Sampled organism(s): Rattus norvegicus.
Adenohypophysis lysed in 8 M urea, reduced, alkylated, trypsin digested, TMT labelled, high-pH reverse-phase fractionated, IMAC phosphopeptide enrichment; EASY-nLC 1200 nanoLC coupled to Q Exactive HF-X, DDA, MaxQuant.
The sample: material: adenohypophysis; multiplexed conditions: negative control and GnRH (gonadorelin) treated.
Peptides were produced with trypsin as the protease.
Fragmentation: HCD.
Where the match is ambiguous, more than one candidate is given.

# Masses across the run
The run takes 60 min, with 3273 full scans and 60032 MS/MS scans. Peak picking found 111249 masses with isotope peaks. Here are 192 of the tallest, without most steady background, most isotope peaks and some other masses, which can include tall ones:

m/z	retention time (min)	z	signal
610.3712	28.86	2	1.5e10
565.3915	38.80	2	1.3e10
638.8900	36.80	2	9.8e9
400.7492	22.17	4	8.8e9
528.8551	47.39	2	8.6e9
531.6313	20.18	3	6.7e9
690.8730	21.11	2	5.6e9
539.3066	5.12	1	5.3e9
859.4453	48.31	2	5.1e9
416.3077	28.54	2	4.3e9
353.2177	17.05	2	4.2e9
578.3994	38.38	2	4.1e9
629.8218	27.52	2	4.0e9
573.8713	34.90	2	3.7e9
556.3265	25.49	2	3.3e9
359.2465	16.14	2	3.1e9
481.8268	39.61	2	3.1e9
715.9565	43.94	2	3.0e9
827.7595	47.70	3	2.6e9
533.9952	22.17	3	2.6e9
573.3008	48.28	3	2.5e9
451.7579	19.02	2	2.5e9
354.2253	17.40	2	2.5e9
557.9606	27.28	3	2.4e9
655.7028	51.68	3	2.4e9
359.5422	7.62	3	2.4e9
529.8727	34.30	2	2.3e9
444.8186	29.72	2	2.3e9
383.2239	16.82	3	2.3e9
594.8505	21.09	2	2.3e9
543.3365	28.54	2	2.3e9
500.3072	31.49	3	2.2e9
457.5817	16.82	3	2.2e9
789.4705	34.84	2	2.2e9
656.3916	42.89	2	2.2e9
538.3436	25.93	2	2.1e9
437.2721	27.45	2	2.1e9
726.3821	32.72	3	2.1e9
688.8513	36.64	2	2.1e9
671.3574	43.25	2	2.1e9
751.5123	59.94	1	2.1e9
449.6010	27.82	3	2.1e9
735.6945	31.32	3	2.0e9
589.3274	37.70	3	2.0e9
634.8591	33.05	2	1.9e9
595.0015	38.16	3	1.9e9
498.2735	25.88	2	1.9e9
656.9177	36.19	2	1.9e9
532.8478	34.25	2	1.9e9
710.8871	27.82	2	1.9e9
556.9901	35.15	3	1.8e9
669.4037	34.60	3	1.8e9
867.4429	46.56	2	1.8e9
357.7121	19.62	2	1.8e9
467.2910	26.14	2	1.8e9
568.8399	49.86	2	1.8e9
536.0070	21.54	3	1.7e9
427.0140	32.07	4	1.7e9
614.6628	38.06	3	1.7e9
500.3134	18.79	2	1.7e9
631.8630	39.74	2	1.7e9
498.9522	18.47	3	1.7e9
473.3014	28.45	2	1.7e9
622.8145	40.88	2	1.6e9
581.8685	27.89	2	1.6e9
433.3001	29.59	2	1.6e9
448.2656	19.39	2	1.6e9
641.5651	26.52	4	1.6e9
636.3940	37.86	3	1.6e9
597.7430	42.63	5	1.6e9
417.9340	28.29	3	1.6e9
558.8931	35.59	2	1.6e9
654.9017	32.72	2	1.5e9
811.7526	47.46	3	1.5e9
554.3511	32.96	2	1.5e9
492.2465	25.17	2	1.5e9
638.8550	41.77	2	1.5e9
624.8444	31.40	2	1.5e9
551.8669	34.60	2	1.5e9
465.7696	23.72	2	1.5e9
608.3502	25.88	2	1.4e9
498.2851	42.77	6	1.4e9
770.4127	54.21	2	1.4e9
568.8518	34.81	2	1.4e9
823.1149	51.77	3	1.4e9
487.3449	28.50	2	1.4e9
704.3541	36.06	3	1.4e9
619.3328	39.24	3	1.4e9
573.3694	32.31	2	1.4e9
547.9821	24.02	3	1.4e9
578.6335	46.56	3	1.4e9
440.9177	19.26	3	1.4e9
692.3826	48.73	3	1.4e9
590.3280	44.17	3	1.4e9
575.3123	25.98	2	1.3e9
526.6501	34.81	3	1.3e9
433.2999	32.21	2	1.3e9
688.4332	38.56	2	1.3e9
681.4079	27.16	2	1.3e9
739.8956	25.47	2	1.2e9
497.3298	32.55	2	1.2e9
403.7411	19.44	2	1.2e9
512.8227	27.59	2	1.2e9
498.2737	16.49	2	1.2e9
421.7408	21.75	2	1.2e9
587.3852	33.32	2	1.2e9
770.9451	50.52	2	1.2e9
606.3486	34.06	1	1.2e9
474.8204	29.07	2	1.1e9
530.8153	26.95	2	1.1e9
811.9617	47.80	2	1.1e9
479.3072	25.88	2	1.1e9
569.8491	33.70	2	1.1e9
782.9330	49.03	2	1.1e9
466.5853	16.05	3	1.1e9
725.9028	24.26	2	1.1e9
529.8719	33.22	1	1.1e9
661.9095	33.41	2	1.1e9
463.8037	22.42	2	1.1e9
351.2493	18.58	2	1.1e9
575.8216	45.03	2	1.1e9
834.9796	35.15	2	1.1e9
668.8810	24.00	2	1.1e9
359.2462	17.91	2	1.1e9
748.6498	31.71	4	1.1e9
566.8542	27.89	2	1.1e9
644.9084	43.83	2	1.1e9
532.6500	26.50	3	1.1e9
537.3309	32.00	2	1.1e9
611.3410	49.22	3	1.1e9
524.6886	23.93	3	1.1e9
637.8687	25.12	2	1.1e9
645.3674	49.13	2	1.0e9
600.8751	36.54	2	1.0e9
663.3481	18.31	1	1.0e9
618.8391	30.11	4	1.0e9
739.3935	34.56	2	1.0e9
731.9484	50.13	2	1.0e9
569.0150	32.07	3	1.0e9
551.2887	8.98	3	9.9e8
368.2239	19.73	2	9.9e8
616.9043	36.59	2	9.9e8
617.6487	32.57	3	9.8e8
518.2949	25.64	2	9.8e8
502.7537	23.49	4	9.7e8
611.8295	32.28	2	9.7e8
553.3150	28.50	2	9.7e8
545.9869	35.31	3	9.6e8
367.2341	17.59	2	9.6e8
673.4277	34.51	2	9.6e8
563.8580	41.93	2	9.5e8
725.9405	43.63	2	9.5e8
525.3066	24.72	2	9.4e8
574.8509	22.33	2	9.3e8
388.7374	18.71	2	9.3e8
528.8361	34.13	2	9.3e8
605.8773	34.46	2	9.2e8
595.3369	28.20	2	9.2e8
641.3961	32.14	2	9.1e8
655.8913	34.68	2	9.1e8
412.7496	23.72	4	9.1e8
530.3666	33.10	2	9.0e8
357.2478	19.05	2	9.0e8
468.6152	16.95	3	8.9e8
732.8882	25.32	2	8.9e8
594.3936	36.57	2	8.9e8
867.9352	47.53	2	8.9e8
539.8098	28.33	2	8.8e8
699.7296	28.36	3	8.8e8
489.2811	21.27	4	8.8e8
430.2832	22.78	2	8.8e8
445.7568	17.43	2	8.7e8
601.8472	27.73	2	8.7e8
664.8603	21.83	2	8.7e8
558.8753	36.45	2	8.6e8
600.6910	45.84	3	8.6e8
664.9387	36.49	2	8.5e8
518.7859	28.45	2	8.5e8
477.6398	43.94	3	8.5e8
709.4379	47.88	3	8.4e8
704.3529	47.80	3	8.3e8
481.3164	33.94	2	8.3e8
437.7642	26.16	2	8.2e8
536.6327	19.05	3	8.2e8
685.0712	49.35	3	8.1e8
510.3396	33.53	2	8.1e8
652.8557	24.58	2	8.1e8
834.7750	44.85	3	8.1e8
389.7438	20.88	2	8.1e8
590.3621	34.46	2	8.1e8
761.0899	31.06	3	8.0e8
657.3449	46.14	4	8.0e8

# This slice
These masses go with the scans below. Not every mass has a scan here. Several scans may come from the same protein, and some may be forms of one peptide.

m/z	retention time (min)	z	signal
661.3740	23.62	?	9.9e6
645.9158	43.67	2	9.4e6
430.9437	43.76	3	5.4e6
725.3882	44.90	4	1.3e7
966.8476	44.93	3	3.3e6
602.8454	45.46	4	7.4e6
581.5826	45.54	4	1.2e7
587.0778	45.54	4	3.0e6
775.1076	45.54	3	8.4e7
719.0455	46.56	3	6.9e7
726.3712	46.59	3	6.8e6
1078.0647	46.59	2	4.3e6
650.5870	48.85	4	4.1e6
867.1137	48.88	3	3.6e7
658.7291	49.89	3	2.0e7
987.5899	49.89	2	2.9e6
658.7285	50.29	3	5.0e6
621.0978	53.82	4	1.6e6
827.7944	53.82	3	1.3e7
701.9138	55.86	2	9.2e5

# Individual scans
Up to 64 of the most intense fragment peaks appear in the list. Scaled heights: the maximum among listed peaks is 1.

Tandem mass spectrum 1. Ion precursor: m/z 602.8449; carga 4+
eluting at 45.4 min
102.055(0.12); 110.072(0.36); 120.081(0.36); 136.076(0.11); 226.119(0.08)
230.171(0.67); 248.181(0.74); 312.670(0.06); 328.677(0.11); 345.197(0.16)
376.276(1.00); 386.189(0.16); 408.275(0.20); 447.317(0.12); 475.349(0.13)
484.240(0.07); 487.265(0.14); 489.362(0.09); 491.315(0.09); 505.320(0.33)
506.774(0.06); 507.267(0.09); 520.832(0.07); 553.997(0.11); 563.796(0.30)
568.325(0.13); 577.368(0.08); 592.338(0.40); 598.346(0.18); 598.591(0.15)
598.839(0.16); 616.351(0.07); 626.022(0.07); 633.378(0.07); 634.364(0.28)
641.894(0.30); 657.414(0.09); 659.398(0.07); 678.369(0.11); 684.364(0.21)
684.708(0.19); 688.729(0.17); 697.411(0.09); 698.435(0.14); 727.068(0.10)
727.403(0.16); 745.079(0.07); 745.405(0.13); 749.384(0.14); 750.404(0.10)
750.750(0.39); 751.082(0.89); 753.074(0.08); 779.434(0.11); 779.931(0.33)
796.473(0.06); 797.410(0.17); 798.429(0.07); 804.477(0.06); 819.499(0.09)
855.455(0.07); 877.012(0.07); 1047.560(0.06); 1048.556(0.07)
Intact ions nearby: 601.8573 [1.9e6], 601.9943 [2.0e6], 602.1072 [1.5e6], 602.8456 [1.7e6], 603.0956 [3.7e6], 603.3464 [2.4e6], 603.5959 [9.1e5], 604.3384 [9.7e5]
Possible sequences: {"(+229.16)-DIK(+229.16)PQLELIEDEEK(+229.16), carrying a sodium ion in place of a proton (+21.982 Da) at an undetermined site": "90%"}
From: Microtubule-associated protein 1B (Map1b, P15205)
Fragment matches:
  376.276 y1
  505.320 y2
  634.364 y3
  386.189 y4(2+)
  563.796 y7(2+)
  797.410 y11(2+)
  688.729 y13(3+)
  345.197 b1
  408.275 b3(2+)
  520.832 b5(2+)
  577.368 b6(2+)
  641.894 b7(2+)
  698.435 b8(2+)
  819.499 b10(2+)
  616.351 y3-H2O
  633.378 b7-NH3(2+)
  598.346 p-H2O(4+)
  598.591 p-NH3(4+)
  102.055 imm(E)
  230.171 whole tag
  598.839 p-NH3(4+)+i

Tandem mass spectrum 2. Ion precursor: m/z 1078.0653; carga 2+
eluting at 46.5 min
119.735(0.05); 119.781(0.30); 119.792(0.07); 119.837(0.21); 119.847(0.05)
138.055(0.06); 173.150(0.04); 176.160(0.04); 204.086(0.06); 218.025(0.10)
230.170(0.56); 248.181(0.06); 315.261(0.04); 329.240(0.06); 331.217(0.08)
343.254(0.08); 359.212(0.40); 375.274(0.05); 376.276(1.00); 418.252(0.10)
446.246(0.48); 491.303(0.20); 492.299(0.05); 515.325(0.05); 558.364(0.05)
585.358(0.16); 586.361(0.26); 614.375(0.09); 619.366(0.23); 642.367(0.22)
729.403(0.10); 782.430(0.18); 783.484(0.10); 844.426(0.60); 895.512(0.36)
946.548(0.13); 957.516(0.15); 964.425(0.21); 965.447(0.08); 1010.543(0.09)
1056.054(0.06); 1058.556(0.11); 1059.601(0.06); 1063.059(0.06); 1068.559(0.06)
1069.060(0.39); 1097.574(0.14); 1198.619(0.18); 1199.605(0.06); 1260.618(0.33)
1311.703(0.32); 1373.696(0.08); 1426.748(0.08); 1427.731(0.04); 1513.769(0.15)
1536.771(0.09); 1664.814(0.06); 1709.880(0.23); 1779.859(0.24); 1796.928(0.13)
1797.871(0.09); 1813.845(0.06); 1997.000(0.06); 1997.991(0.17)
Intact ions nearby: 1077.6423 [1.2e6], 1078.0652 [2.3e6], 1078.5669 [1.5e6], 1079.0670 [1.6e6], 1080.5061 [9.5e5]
Possible sequences: {"(+229.16)-ESPVSDLTSDLYQDK(+229.16)": "99%"}
From: Microtubule-associated protein 1B (Map1b, P15205)
Fragment matches:
  376.276 y1
  491.303 y2
  619.366 y3
  782.430 y4
  895.512 y5
  1010.543 y6
  1097.574 y7
  1198.619 y8
  1311.703 y9
  1426.748 y10
  1513.769 y11
  1709.880 y13
  1796.928 y14
  359.212 b1
  446.246 b2
  642.367 b4
  729.403 b5
  844.426 b6
  957.516 b7
  1058.556 b8
  1260.618 b10
  1373.696 b11
  1536.771 b12
  1664.814 b13
  1779.859 b14
  331.217 a1
  418.252 a2
  614.375 a4
  1069.060 p-H2O(2+)
  230.170 whole tag

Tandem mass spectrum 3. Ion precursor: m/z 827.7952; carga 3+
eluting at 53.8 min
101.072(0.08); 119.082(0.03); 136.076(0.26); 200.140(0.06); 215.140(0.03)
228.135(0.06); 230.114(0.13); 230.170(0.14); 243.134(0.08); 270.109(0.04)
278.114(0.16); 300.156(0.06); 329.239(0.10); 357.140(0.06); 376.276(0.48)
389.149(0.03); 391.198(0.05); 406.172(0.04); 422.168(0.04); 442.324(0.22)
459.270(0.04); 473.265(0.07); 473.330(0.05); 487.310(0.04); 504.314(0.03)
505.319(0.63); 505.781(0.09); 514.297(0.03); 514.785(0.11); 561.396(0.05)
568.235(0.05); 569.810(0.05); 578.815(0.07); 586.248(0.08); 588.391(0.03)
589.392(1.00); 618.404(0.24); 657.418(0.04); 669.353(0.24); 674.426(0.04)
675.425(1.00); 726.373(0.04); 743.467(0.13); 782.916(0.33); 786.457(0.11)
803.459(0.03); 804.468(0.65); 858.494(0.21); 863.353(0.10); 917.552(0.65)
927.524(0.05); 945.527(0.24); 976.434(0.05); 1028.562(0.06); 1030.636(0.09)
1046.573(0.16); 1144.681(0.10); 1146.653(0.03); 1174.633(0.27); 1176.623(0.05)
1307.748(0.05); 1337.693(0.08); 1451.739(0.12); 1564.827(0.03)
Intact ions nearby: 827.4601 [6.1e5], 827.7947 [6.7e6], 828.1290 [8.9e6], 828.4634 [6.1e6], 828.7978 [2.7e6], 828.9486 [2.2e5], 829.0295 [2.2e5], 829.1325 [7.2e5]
Possible sequences: {"(+229.16)-VLFPGN(+0.98)STQYNILEGLEK(+229.16)": "99%"}
From: Microtubule-associated protein 1B (Map1b, P15205)
Fragment matches:
  376.276 y1
  505.319 y2
  618.404 y3
  675.425 y4
  804.468 y5
  917.552 y6
  1030.636 y7
  1144.681 y8
  1307.748 y9
  329.239 b1
  442.324 b2
  589.392 b3
  743.467 b5
  858.494 b6
  945.527 b7
  1046.573 b8
  1174.633 b9
  1337.693 b10
  1451.739 b11
  1564.827 b12
  487.310 y2-H2O
  657.418 y4-H2O
  786.457 y5-H2O
  927.524 b7-H2O
  1028.562 b8-H2O
  561.396 a3
  200.140 int NI-CO
  215.140 int LE-CO
  228.135 int NI
  230.114 int TQ
  243.134 int LE
  270.109 int PGN(+0.98)
  278.114 int YN
  300.156 int LEG
  357.140 int PGN(+0.98)S
  391.198 int YNI
  406.172 int QYN
  586.248 int PGN(+0.98)STQ
  101.072 imm(Q)
  136.076 imm(Y)
  230.170 whole tag

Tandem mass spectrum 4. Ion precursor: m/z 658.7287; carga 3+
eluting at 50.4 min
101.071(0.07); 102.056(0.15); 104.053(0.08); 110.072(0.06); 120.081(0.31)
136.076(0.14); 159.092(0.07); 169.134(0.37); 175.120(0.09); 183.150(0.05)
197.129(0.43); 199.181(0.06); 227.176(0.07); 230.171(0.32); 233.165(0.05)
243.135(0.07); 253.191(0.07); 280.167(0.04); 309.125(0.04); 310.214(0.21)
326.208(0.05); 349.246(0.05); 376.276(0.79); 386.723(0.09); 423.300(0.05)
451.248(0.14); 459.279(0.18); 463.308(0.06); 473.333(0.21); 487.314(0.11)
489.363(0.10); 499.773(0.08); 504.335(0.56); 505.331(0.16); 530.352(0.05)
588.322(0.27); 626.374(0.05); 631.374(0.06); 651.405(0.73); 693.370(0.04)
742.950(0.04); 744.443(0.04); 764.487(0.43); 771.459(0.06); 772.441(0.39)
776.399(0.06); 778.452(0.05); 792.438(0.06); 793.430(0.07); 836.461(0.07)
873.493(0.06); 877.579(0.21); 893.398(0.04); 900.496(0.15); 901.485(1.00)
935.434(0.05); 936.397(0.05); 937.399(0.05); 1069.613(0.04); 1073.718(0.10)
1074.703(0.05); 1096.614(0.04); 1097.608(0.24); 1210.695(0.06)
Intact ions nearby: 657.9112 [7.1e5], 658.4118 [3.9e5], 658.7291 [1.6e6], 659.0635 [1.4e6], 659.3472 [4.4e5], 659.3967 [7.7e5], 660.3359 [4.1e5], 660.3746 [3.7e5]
Possible sequences: {"(+229.16)-SVGN(+0.98)AIEPVILFQK(+229.16)": "95%"}
From: Microtubule-associated protein 1B (Map1b, P15205)
Fragment matches:
  376.276 y1
  504.335 y2
  651.405 y3
  326.208 y3(2+)
  764.487 y4
  877.579 y5
  588.322 b4
  772.441 b6
  901.485 b7
  1097.608 b9
  1210.695 b10
  487.314 y2-NH3
  744.443 a6
  873.493 a7
  1069.613 a9
  169.134 int PV-CO
  197.129 int PV
  199.181 int IL-CO
  227.176 int IL
  243.135 int IE
  310.214 int PVI
  423.300 int PVIL
  101.071 imm(Q)
  102.056 imm(E)
  120.081 imm(F)
  230.171 whole tag

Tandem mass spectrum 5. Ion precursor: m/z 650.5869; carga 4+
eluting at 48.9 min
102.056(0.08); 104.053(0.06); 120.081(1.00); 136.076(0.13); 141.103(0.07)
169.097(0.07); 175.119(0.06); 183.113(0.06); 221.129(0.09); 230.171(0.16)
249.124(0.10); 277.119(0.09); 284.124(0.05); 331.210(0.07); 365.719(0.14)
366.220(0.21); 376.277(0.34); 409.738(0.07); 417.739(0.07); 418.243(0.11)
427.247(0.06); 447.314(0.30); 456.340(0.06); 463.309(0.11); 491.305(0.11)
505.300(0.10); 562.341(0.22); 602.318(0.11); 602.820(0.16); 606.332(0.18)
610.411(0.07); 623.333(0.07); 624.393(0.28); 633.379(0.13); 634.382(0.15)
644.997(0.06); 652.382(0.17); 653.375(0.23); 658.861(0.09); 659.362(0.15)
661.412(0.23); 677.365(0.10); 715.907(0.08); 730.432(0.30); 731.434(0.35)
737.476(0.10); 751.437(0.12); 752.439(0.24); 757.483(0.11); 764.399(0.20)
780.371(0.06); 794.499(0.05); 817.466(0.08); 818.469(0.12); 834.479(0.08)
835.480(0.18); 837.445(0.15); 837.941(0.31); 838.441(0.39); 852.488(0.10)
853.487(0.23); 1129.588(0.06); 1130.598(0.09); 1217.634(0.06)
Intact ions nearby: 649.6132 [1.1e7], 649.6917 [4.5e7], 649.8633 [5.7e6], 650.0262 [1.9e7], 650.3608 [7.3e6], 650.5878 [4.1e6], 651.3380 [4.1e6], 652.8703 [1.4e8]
Possible sequences: {"(+229.16)-SPPLIGSESAYEDFLSADDK(+229.16)": "90%"}
From: Microtubule-associated protein 1B (Map1b, P15205)
Fragment matches:
  376.277 y1
  491.305 y2
  606.332 y3
  677.365 y4
  764.399 y5
  624.393 b4
  737.476 b5
  794.499 b6
  659.362 y4-H2O
  102.056 imm(E)
  120.081 imm(F)
  136.076 imm(Y)
  230.171 whole tag

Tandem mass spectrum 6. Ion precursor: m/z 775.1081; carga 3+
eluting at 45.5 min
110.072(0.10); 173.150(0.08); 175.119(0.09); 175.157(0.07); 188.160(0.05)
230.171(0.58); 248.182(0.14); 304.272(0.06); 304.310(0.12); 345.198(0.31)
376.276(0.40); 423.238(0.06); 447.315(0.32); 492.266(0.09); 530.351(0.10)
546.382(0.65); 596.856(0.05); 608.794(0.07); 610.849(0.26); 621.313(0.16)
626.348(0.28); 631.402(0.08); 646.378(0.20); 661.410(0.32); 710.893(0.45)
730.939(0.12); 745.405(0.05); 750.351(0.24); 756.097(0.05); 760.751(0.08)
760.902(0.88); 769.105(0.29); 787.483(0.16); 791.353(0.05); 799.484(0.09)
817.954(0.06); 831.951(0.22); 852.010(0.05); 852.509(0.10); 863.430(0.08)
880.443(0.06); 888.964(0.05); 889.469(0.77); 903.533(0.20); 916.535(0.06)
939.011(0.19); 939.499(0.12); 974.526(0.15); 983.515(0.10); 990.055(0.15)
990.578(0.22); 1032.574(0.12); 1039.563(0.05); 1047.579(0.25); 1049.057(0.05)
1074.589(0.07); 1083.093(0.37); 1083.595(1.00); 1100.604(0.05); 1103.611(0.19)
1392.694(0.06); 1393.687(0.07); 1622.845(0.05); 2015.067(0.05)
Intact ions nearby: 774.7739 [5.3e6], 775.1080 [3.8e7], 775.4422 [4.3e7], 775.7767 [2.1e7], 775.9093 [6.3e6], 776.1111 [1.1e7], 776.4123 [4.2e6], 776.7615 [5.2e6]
Possible sequences: {"(+229.16)-DFEELK(+229.16)AEEIDVAK(+229.16)": "99%"}
From: Microtubule-associated protein 1B (Map1b, P15205)
Fragment matches:
  376.276 y1
  447.315 y2
  546.382 y3
  661.410 y4
  903.533 y6
  1032.574 y7
  1103.611 y8
  730.939 y9(2+)
  787.483 y10(2+)
  852.010 y11(2+)
  916.535 y12(2+)
  990.055 y13(2+)
  345.198 b1
  492.266 b2
  621.313 b3
  750.351 b4
  863.430 b5
  610.849 b6(2+)
  646.378 b7(2+)
  710.893 b8(2+)
  831.951 b10(2+)
  889.469 b11(2+)
  939.011 b12(2+)
  974.526 b13(2+)
  769.105 p-H2O(3+)
  230.171 whole tag
  852.509 y11(2+)+i

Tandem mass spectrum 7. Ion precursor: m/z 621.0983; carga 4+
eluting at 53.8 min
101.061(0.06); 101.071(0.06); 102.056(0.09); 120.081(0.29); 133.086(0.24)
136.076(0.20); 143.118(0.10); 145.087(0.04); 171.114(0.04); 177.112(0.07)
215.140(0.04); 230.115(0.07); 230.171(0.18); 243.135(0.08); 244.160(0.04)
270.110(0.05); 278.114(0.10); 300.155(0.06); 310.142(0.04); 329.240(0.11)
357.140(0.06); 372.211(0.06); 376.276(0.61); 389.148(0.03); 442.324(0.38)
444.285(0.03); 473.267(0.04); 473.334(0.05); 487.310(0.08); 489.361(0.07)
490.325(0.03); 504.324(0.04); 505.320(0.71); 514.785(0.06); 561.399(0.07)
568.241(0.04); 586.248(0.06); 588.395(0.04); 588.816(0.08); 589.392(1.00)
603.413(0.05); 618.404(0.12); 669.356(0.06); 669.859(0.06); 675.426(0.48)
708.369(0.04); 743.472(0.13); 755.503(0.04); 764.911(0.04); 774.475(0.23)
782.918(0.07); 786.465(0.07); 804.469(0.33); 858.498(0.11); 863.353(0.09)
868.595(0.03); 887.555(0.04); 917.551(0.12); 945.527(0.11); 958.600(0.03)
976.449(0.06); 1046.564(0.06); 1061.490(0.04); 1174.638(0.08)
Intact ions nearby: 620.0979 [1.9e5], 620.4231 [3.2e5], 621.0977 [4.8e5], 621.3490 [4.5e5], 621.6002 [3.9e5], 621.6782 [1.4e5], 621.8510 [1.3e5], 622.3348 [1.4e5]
Same neutral mass as scan 3, at another charge and at about the same time. The peaks in common include that scan's b7, b9, y1, y2, y3, y4, y5 and y6.
Possible sequences: {"(+229.16)-VLFPGN(+0.98)STQYNILEGLEK(+229.16)": "99%"}
From: Microtubule-associated protein 1B (Map1b, P15205)
Fragment matches:
  376.276 y1
  505.320 y2
  618.404 y3
  675.426 y4
  804.469 y5
  917.551 y6
  329.240 b1
  442.324 b2
  589.392 b3
  743.472 b5
  858.498 b6
  945.527 b7
  1174.638 b9
  487.310 y2-H2O
  244.160 y2-H2O(2+)
  786.465 y5-H2O
  561.399 a3
  143.118 int GL-CO
  171.114 int GL
  215.140 int LE-CO
  230.115 int TQ
  243.135 int LE
  270.110 int PGN(+0.98)
  278.114 int YN
  300.155 int LEG
  357.140 int PGN(+0.98)S
  586.248 int PGN(+0.98)STQ
  101.071 imm(Q)
  102.056 imm(E)
  120.081 imm(F)
  136.076 imm(Y)
  230.171 whole tag

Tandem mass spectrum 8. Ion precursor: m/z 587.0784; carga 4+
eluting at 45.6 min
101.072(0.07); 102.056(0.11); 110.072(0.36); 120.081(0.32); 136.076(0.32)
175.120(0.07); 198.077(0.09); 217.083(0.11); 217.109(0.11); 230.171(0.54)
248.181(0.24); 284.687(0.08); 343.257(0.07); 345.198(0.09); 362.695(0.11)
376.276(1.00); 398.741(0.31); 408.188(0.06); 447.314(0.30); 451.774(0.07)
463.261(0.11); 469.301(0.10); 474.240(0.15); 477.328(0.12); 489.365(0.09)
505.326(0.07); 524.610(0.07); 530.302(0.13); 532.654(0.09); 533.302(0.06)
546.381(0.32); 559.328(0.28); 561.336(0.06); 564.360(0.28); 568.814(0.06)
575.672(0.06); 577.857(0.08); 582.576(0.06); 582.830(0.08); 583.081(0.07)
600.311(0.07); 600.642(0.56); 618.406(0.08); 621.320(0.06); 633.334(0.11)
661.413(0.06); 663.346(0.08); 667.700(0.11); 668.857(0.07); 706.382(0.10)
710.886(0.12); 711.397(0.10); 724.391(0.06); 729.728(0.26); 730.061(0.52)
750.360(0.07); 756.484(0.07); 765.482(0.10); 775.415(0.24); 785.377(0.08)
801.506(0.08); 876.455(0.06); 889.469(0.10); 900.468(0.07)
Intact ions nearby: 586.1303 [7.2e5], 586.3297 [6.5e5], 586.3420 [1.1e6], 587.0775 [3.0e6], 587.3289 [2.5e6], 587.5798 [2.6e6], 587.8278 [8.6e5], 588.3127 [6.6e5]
Possible sequences: unidentified

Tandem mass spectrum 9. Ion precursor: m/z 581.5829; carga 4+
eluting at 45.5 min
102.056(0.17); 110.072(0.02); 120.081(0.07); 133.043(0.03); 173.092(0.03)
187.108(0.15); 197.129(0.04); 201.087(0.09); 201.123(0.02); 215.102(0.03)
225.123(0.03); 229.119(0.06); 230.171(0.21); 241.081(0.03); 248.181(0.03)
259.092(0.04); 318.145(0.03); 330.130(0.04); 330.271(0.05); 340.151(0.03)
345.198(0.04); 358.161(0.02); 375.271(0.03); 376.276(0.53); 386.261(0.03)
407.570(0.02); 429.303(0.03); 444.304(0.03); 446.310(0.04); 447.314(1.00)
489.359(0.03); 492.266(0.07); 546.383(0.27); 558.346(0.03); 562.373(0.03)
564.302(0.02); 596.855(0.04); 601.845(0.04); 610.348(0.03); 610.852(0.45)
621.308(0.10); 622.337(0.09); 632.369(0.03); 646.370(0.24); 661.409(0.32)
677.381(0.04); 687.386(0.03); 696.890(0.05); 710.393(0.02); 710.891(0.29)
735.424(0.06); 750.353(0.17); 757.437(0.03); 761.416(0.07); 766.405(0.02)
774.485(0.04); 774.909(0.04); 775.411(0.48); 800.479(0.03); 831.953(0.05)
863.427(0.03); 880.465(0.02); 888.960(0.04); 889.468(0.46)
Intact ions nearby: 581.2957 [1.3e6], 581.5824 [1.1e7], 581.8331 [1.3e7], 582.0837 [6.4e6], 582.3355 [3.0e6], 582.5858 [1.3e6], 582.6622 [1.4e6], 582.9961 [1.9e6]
Same neutral mass as scan 6, in a different charge state and at about the same time. Recurring here: that scan's b7(2+), b8(2+), b10(2+), b11(2+), y1, y2, y3 and y4.
Possible sequences: {"(+229.16)-DFEELK(+229.16)AEEIDVAK(+229.16)": "99%"}
From: Microtubule-associated protein 1B (Map1b, P15205)
Fragment matches:
  376.276 y1
  447.314 y2
  546.383 y3
  661.409 y4
  345.198 b1
  492.266 b2
  621.308 b3
  750.353 b4
  610.852 b6(2+)
  646.370 b7(2+)
  710.891 b8(2+)
  775.411 b9(2+)
  831.953 b10(2+)
  889.468 b11(2+)
  429.303 y2-H2O
  601.845 b6-H2O(2+)
  766.405 b9-H2O(2+)
  880.465 b11-H2O(2+)
  173.092 int AE-CO
  187.108 int DV-CO
  201.087 int AE
  201.123 int ID-CO
  215.102 int DV
  229.119 int ID
  241.081 int EE-H2O
  259.092 int EE
  330.130 int AEE
  340.151 int EID-H2O
  358.161 int EID
  558.346 int K(+229.16)AE
  687.386 int K(+229.16)AEE
  102.056 imm(E)
  120.081 imm(F)
  230.171 whole tag

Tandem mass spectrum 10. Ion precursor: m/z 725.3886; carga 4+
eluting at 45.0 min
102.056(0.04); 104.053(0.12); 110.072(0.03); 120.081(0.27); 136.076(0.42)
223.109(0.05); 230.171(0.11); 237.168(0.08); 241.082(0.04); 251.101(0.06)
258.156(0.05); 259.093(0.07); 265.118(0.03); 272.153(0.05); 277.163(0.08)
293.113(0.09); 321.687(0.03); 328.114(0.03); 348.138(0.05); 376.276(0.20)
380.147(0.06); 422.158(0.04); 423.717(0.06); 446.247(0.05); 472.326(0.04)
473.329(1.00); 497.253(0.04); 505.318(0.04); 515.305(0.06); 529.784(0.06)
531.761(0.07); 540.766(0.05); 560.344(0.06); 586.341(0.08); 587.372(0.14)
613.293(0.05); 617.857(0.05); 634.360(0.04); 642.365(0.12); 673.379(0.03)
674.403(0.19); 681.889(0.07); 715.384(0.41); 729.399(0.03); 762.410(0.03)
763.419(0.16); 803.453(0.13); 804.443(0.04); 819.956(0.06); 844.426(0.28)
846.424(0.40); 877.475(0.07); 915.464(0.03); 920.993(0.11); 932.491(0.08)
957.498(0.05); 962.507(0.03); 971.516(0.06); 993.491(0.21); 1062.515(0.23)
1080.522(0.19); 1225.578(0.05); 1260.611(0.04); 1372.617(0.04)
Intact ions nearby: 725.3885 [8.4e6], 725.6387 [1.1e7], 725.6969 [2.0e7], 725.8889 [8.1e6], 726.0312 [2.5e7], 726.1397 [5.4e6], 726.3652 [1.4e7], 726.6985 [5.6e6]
Compared with scan 2, the neutral mass is about 743.41 Da heavier. Recurring here: that scan's b2, b4, b5, b6, b7, b10 and y1.
Possible sequences: {"(+229.16)-ESPVSDLTSDLYQDK(+229.16)QEEK(+229.16)": "99%"}
From: Microtubule-associated protein 1B (Map1b, P15205)
Fragment matches:
  376.276 y1
  505.318 y2
  634.360 y3
  762.410 y4
  560.344 y5(2+)
  617.857 y6(2+)
  681.889 y7(2+)
  763.419 y8(2+)
  819.956 y9(2+)
  877.475 y10(2+)
  920.993 y11(2+)
  971.516 y12(2+)
  446.247 b2
  642.365 b4
  729.399 b5
  844.426 b6
  957.498 b7
  1260.611 b10
  673.379 y7-NH3(2+)
  962.507 y12-H2O(2+)
  515.305 a3
  102.056 imm(E)
  136.076 imm(Y)
  230.171 whole tag
Probably co-isolated: (+229.16)-GEVAEMFSYEESNPK(+229.16) (3+, m/z 725.70): y2 473.329, b4 586.341, y3 587.372, y4 674.403, b5 715.384, y5 803.453, b6 846.424, y6 932.491, b7 993.491, b8 1080.522

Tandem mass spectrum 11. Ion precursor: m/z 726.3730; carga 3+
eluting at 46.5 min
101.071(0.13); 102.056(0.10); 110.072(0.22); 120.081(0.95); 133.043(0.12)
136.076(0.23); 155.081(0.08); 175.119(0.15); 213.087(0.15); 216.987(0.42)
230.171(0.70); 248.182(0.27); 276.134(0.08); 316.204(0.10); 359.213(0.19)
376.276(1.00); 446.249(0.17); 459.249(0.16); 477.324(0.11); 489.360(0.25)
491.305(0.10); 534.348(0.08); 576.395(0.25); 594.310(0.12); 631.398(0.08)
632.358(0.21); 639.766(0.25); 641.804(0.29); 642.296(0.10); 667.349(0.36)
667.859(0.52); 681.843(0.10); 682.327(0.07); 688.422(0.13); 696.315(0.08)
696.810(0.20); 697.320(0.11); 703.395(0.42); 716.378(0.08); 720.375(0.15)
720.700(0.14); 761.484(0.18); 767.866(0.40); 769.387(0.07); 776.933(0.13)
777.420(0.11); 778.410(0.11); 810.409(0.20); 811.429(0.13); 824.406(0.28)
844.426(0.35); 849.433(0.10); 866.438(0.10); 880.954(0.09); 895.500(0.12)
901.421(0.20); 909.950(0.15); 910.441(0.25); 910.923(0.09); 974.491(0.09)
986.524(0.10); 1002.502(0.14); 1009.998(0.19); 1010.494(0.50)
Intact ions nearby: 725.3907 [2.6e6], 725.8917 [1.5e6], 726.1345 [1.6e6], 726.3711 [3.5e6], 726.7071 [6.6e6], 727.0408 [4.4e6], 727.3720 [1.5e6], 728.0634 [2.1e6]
Possible sequences: {"(+229.16)-ESPVSDLTSDLYQDK(+229.16) and a sodium ion in place of a proton (+21.982 Da), position not fixed by the fragments": "40%"}
From: Microtubule-associated protein 1B (Map1b, P15205), if the peptide is right
Fragment matches:
  376.276 y1
  491.305 y2
  895.500 y5
  667.349 y9(2+)
  866.438 y13(2+)
  909.950 y14(2+)
  359.213 b1
  446.249 b2
  844.426 b6
  720.375 p-H2O(3+)
  720.700 p-NH3(3+)
  101.071 imm(Q)
  102.056 imm(E)
  136.076 imm(Y)
  230.171 whole tag

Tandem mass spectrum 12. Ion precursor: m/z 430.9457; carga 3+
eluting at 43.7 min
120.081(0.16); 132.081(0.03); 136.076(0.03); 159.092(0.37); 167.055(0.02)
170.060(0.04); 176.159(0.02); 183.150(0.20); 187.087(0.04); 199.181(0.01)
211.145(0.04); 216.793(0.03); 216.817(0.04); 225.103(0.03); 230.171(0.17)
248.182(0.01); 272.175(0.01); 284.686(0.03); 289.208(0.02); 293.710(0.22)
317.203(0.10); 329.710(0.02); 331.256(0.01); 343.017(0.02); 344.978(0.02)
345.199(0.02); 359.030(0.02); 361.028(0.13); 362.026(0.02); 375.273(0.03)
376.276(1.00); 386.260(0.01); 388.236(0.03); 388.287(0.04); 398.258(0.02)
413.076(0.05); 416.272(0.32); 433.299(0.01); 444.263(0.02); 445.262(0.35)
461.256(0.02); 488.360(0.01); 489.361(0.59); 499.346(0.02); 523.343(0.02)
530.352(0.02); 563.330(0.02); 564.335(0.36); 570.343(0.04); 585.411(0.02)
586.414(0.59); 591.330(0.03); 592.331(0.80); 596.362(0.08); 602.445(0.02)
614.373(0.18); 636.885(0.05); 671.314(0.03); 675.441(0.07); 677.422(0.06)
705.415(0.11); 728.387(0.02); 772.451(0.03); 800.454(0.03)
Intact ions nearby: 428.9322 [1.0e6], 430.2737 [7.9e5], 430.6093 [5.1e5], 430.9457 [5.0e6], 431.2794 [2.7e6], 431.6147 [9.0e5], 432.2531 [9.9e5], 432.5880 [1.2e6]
Possible sequences: {"(+229.16)-SAGFIPIK(+229.16)": "99%"}
From: Microtubule-associated protein 1B (Map1b, P15205)
Fragment matches:
  376.276 y1
  489.361 y2
  586.414 y3
  293.710 y3(2+)
  317.203 b1
  388.236 b2
  445.262 b3
  592.331 b4
  705.415 b5
  289.208 a1
  564.335 a4
  677.422 a5
  183.150 int IP-CO
  211.145 int IP
  120.081 imm(F)
  230.171 whole tag

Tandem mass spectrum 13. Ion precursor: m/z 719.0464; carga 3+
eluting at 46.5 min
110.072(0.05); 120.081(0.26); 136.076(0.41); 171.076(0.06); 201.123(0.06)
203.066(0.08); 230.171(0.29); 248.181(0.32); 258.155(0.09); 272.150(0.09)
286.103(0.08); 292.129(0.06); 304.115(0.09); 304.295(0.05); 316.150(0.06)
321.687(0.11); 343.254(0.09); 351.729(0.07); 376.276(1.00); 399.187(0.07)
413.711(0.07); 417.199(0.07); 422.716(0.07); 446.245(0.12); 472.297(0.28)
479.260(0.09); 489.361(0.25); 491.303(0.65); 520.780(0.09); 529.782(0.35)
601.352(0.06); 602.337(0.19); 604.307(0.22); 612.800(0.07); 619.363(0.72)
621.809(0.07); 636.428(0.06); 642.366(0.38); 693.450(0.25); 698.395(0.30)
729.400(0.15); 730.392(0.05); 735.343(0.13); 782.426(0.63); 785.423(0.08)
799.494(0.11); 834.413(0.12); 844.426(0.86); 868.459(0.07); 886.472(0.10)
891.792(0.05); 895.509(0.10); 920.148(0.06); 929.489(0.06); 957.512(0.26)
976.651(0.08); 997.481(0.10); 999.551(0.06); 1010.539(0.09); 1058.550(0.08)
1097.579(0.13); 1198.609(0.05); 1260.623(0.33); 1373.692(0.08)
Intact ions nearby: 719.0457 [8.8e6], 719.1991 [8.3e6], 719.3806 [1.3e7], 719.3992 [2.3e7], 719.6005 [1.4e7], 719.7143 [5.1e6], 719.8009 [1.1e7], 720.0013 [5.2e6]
Same neutral mass as scan 2, at another charge and at about the same time. Shared peaks include that scan's y1, y2, y3, y4, y5, y6, y7 and y8.
Possible sequences: {"(+229.16)-ESPVSDLTSDLYQDK(+229.16)": "99%"}
From: Microtubule-associated protein 1B (Map1b, P15205)
Fragment matches:
  376.276 y1
  491.303 y2
  619.363 y3
  782.426 y4
  895.509 y5
  1010.539 y6
  1097.579 y7
  1198.609 y8
  446.245 b2
  642.366 b4
  729.400 b5
  844.426 b6
  957.512 b7
  1058.550 b8
  1260.623 b10
  1373.692 b11
  601.352 y3-H2O
  602.337 y3-NH3
  203.066 int SD
  286.103 int TSD-H2O
  292.129 int YQ
  304.115 int TSD
  316.150 int SDL
  399.187 int PVSD
  417.199 int SDLT
  136.076 imm(Y)
  230.171 whole tag
Probably co-isolated: (+229.16)-IPDTETLC(+57.02)YVMPSSSAR (3+, m/z 719.36): y6 604.307, y7 735.343, b5 785.423, y8 834.413, b6 886.472, y9 997.481, b7 999.551

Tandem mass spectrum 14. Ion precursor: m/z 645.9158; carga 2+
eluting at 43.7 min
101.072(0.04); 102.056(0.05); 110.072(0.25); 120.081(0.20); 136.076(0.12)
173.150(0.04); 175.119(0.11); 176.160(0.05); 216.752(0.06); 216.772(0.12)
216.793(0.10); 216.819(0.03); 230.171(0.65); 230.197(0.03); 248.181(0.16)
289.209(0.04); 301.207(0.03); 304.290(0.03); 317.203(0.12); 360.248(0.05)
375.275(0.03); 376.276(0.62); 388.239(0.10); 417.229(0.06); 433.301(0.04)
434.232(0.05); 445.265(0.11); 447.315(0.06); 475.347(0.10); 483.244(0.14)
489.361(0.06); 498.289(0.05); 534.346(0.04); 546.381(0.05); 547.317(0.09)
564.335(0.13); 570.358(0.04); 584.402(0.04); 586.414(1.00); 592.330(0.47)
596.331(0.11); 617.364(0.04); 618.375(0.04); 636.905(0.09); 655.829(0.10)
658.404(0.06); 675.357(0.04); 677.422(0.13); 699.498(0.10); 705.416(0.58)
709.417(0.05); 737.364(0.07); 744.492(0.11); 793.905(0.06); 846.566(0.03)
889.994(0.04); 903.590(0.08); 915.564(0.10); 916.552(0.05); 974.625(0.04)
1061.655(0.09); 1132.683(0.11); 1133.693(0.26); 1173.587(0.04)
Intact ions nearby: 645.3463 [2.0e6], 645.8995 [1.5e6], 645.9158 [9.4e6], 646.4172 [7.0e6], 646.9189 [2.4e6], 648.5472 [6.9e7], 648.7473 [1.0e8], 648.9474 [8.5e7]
Same neutral mass as scan 12, at another charge and at about the same time. The peaks in common include scan 12's b1, b2, b3, b4, b5, y1, y2 and y3.
Possible sequences: {"(+229.16)-SAGFIPIK(+229.16)": "99%"}
From: Microtubule-associated protein 1B (Map1b, P15205)
Fragment matches:
  376.276 y1
  489.361 y2
  586.414 y3
  699.498 y4
  846.566 y5
  903.590 y6
  974.625 y7
  317.203 b1
  388.239 b2
  445.265 b3
  592.330 b4
  705.416 b5
  289.209 a1
  360.248 a2
  564.335 a4
  677.422 a5
  636.905 p-H2O(2+)
  120.081 imm(F)
  230.171 whole tag

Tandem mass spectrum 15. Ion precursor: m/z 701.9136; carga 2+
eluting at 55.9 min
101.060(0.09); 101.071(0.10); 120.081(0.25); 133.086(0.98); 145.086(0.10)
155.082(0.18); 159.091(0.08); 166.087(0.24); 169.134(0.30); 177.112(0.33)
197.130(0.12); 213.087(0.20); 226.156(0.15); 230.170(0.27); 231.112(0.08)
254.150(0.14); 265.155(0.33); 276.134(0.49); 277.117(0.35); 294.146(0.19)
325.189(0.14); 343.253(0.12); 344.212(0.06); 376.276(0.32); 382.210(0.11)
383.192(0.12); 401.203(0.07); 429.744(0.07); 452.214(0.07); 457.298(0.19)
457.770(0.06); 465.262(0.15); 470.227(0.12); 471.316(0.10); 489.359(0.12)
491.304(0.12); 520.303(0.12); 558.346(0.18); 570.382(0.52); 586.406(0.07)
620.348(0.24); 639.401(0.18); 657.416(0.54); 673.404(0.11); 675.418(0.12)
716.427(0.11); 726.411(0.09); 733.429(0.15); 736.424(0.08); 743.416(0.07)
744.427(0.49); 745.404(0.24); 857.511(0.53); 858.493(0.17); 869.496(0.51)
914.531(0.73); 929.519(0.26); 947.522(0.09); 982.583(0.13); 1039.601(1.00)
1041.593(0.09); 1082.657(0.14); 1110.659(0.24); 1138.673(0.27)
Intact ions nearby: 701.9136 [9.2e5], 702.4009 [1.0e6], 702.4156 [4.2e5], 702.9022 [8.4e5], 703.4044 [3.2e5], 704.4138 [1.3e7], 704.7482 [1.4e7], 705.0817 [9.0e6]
Possible sequences: {"(+229.16)-NLISPDLGVVF": "99%"}
From: Microtubule-associated protein 1B (Map1b, P15205)
Fragment matches:
  166.087 y1
  265.155 y2
  344.212 b1
  457.298 b2
  570.382 b3
  657.416 b4
  869.496 b6
  982.583 b7
  1039.601 b8
  1138.673 b9
  1041.593 y10-H2O
  639.401 b4-H2O
  383.192 int PDLG
  120.081 imm(F)
  230.170 whole tag

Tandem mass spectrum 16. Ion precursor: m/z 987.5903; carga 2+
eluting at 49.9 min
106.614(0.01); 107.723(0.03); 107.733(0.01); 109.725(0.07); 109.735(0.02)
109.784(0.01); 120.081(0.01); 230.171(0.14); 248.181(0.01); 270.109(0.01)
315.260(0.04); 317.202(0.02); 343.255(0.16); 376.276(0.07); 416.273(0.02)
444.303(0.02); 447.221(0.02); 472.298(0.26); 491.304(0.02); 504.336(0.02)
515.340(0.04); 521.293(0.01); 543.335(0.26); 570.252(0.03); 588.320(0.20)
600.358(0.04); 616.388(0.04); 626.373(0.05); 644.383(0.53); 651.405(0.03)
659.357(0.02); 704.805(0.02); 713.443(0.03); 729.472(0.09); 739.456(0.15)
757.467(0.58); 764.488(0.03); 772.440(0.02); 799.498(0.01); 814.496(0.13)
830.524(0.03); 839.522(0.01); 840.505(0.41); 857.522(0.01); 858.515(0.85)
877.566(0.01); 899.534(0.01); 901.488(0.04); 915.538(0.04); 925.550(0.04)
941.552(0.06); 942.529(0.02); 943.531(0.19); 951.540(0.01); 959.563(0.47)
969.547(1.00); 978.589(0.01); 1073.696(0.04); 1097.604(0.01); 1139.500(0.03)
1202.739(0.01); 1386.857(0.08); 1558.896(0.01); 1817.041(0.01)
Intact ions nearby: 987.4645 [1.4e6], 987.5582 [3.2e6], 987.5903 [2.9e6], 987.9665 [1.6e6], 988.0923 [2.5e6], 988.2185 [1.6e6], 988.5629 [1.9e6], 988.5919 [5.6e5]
Same neutral mass as scan 4, in a different charge state and at about the same time. The peaks in common include scan 4's b6, b7, b9, y1, y2, y3, y4 and y5.
Possible sequences: {"(+229.16)-SVGN(+0.98)AIEPVILFQK(+229.16)": "90%"}
From: Microtubule-associated protein 1B (Map1b, P15205)
Fragment matches:
  376.276 y1
  504.336 y2
  651.405 y3
  764.488 y4
  877.566 y5
  1073.696 y7
  1202.739 y8
  1386.857 y10
  1558.896 y12
  317.202 b1
  416.273 b2
  588.320 b4
  659.357 b5
  772.440 b6
  901.488 b7
  1097.604 b9
  978.589 p-H2O(2+)
  120.081 imm(F)
  230.171 whole tag

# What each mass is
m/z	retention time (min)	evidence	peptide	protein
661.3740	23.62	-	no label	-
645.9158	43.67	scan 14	(+229.16)-SAGFIPIK(+229.16)	Map1b
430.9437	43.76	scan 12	(+229.16)-SAGFIPIK(+229.16)	Map1b
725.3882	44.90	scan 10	(+229.16)-ESPVSDLTSDLYQDK(+229.16)QEEK(+229.16)	Map1b
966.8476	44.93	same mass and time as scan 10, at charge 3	(+229.16)-ESPVSDLTSDLYQDK(+229.16)QEEK(+229.16)	Map1b
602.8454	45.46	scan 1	(+229.16)-DIK(+229.16)PQLELIEDEEK(+229.16) and a sodium ion in place of a proton (+21.982 Da), position not fixed by the fragments	Map1b
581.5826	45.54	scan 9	(+229.16)-DFEELK(+229.16)AEEIDVAK(+229.16)	Map1b
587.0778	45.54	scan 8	no label	-
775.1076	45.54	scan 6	(+229.16)-DFEELK(+229.16)AEEIDVAK(+229.16)	Map1b
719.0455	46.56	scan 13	(+229.16)-ESPVSDLTSDLYQDK(+229.16)	Map1b
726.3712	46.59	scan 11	(+229.16)-ESPVSDLTSDLYQDK(+229.16) with a sodium ion in place of a proton (+21.982 Da); the site is not settled (only a guess)	Map1b, if the peptide is right
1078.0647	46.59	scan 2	(+229.16)-ESPVSDLTSDLYQDK(+229.16)	Map1b
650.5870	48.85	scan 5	(+229.16)-SPPLIGSESAYEDFLSADDK(+229.16)	Map1b
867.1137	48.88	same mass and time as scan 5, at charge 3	(+229.16)-SPPLIGSESAYEDFLSADDK(+229.16)	Map1b
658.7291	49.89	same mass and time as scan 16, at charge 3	(+229.16)-SVGN(+0.98)AIEPVILFQK(+229.16)	Map1b
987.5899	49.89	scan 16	(+229.16)-SVGN(+0.98)AIEPVILFQK(+229.16)	Map1b
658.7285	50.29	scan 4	(+229.16)-SVGN(+0.98)AIEPVILFQK(+229.16)	Map1b
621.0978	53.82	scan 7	(+229.16)-VLFPGN(+0.98)STQYNILEGLEK(+229.16)	Map1b
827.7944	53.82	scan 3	(+229.16)-VLFPGN(+0.98)STQYNILEGLEK(+229.16)	Map1b
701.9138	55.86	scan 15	(+229.16)-NLISPDLGVVF	Map1b

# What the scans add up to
- Scans 1, 2, 3, 4, 5, 6, 7, 9, 10, 12, 13, 14, 15 and 16: 9 peptides of Microtubule-associated protein 1B (Map1b, P15205). These scans cover residues 348-358, 401-414, 487-504, 832-859, 1393-1412 and 1435-1461 of its 2461 residues. Scan 11 may belong here too.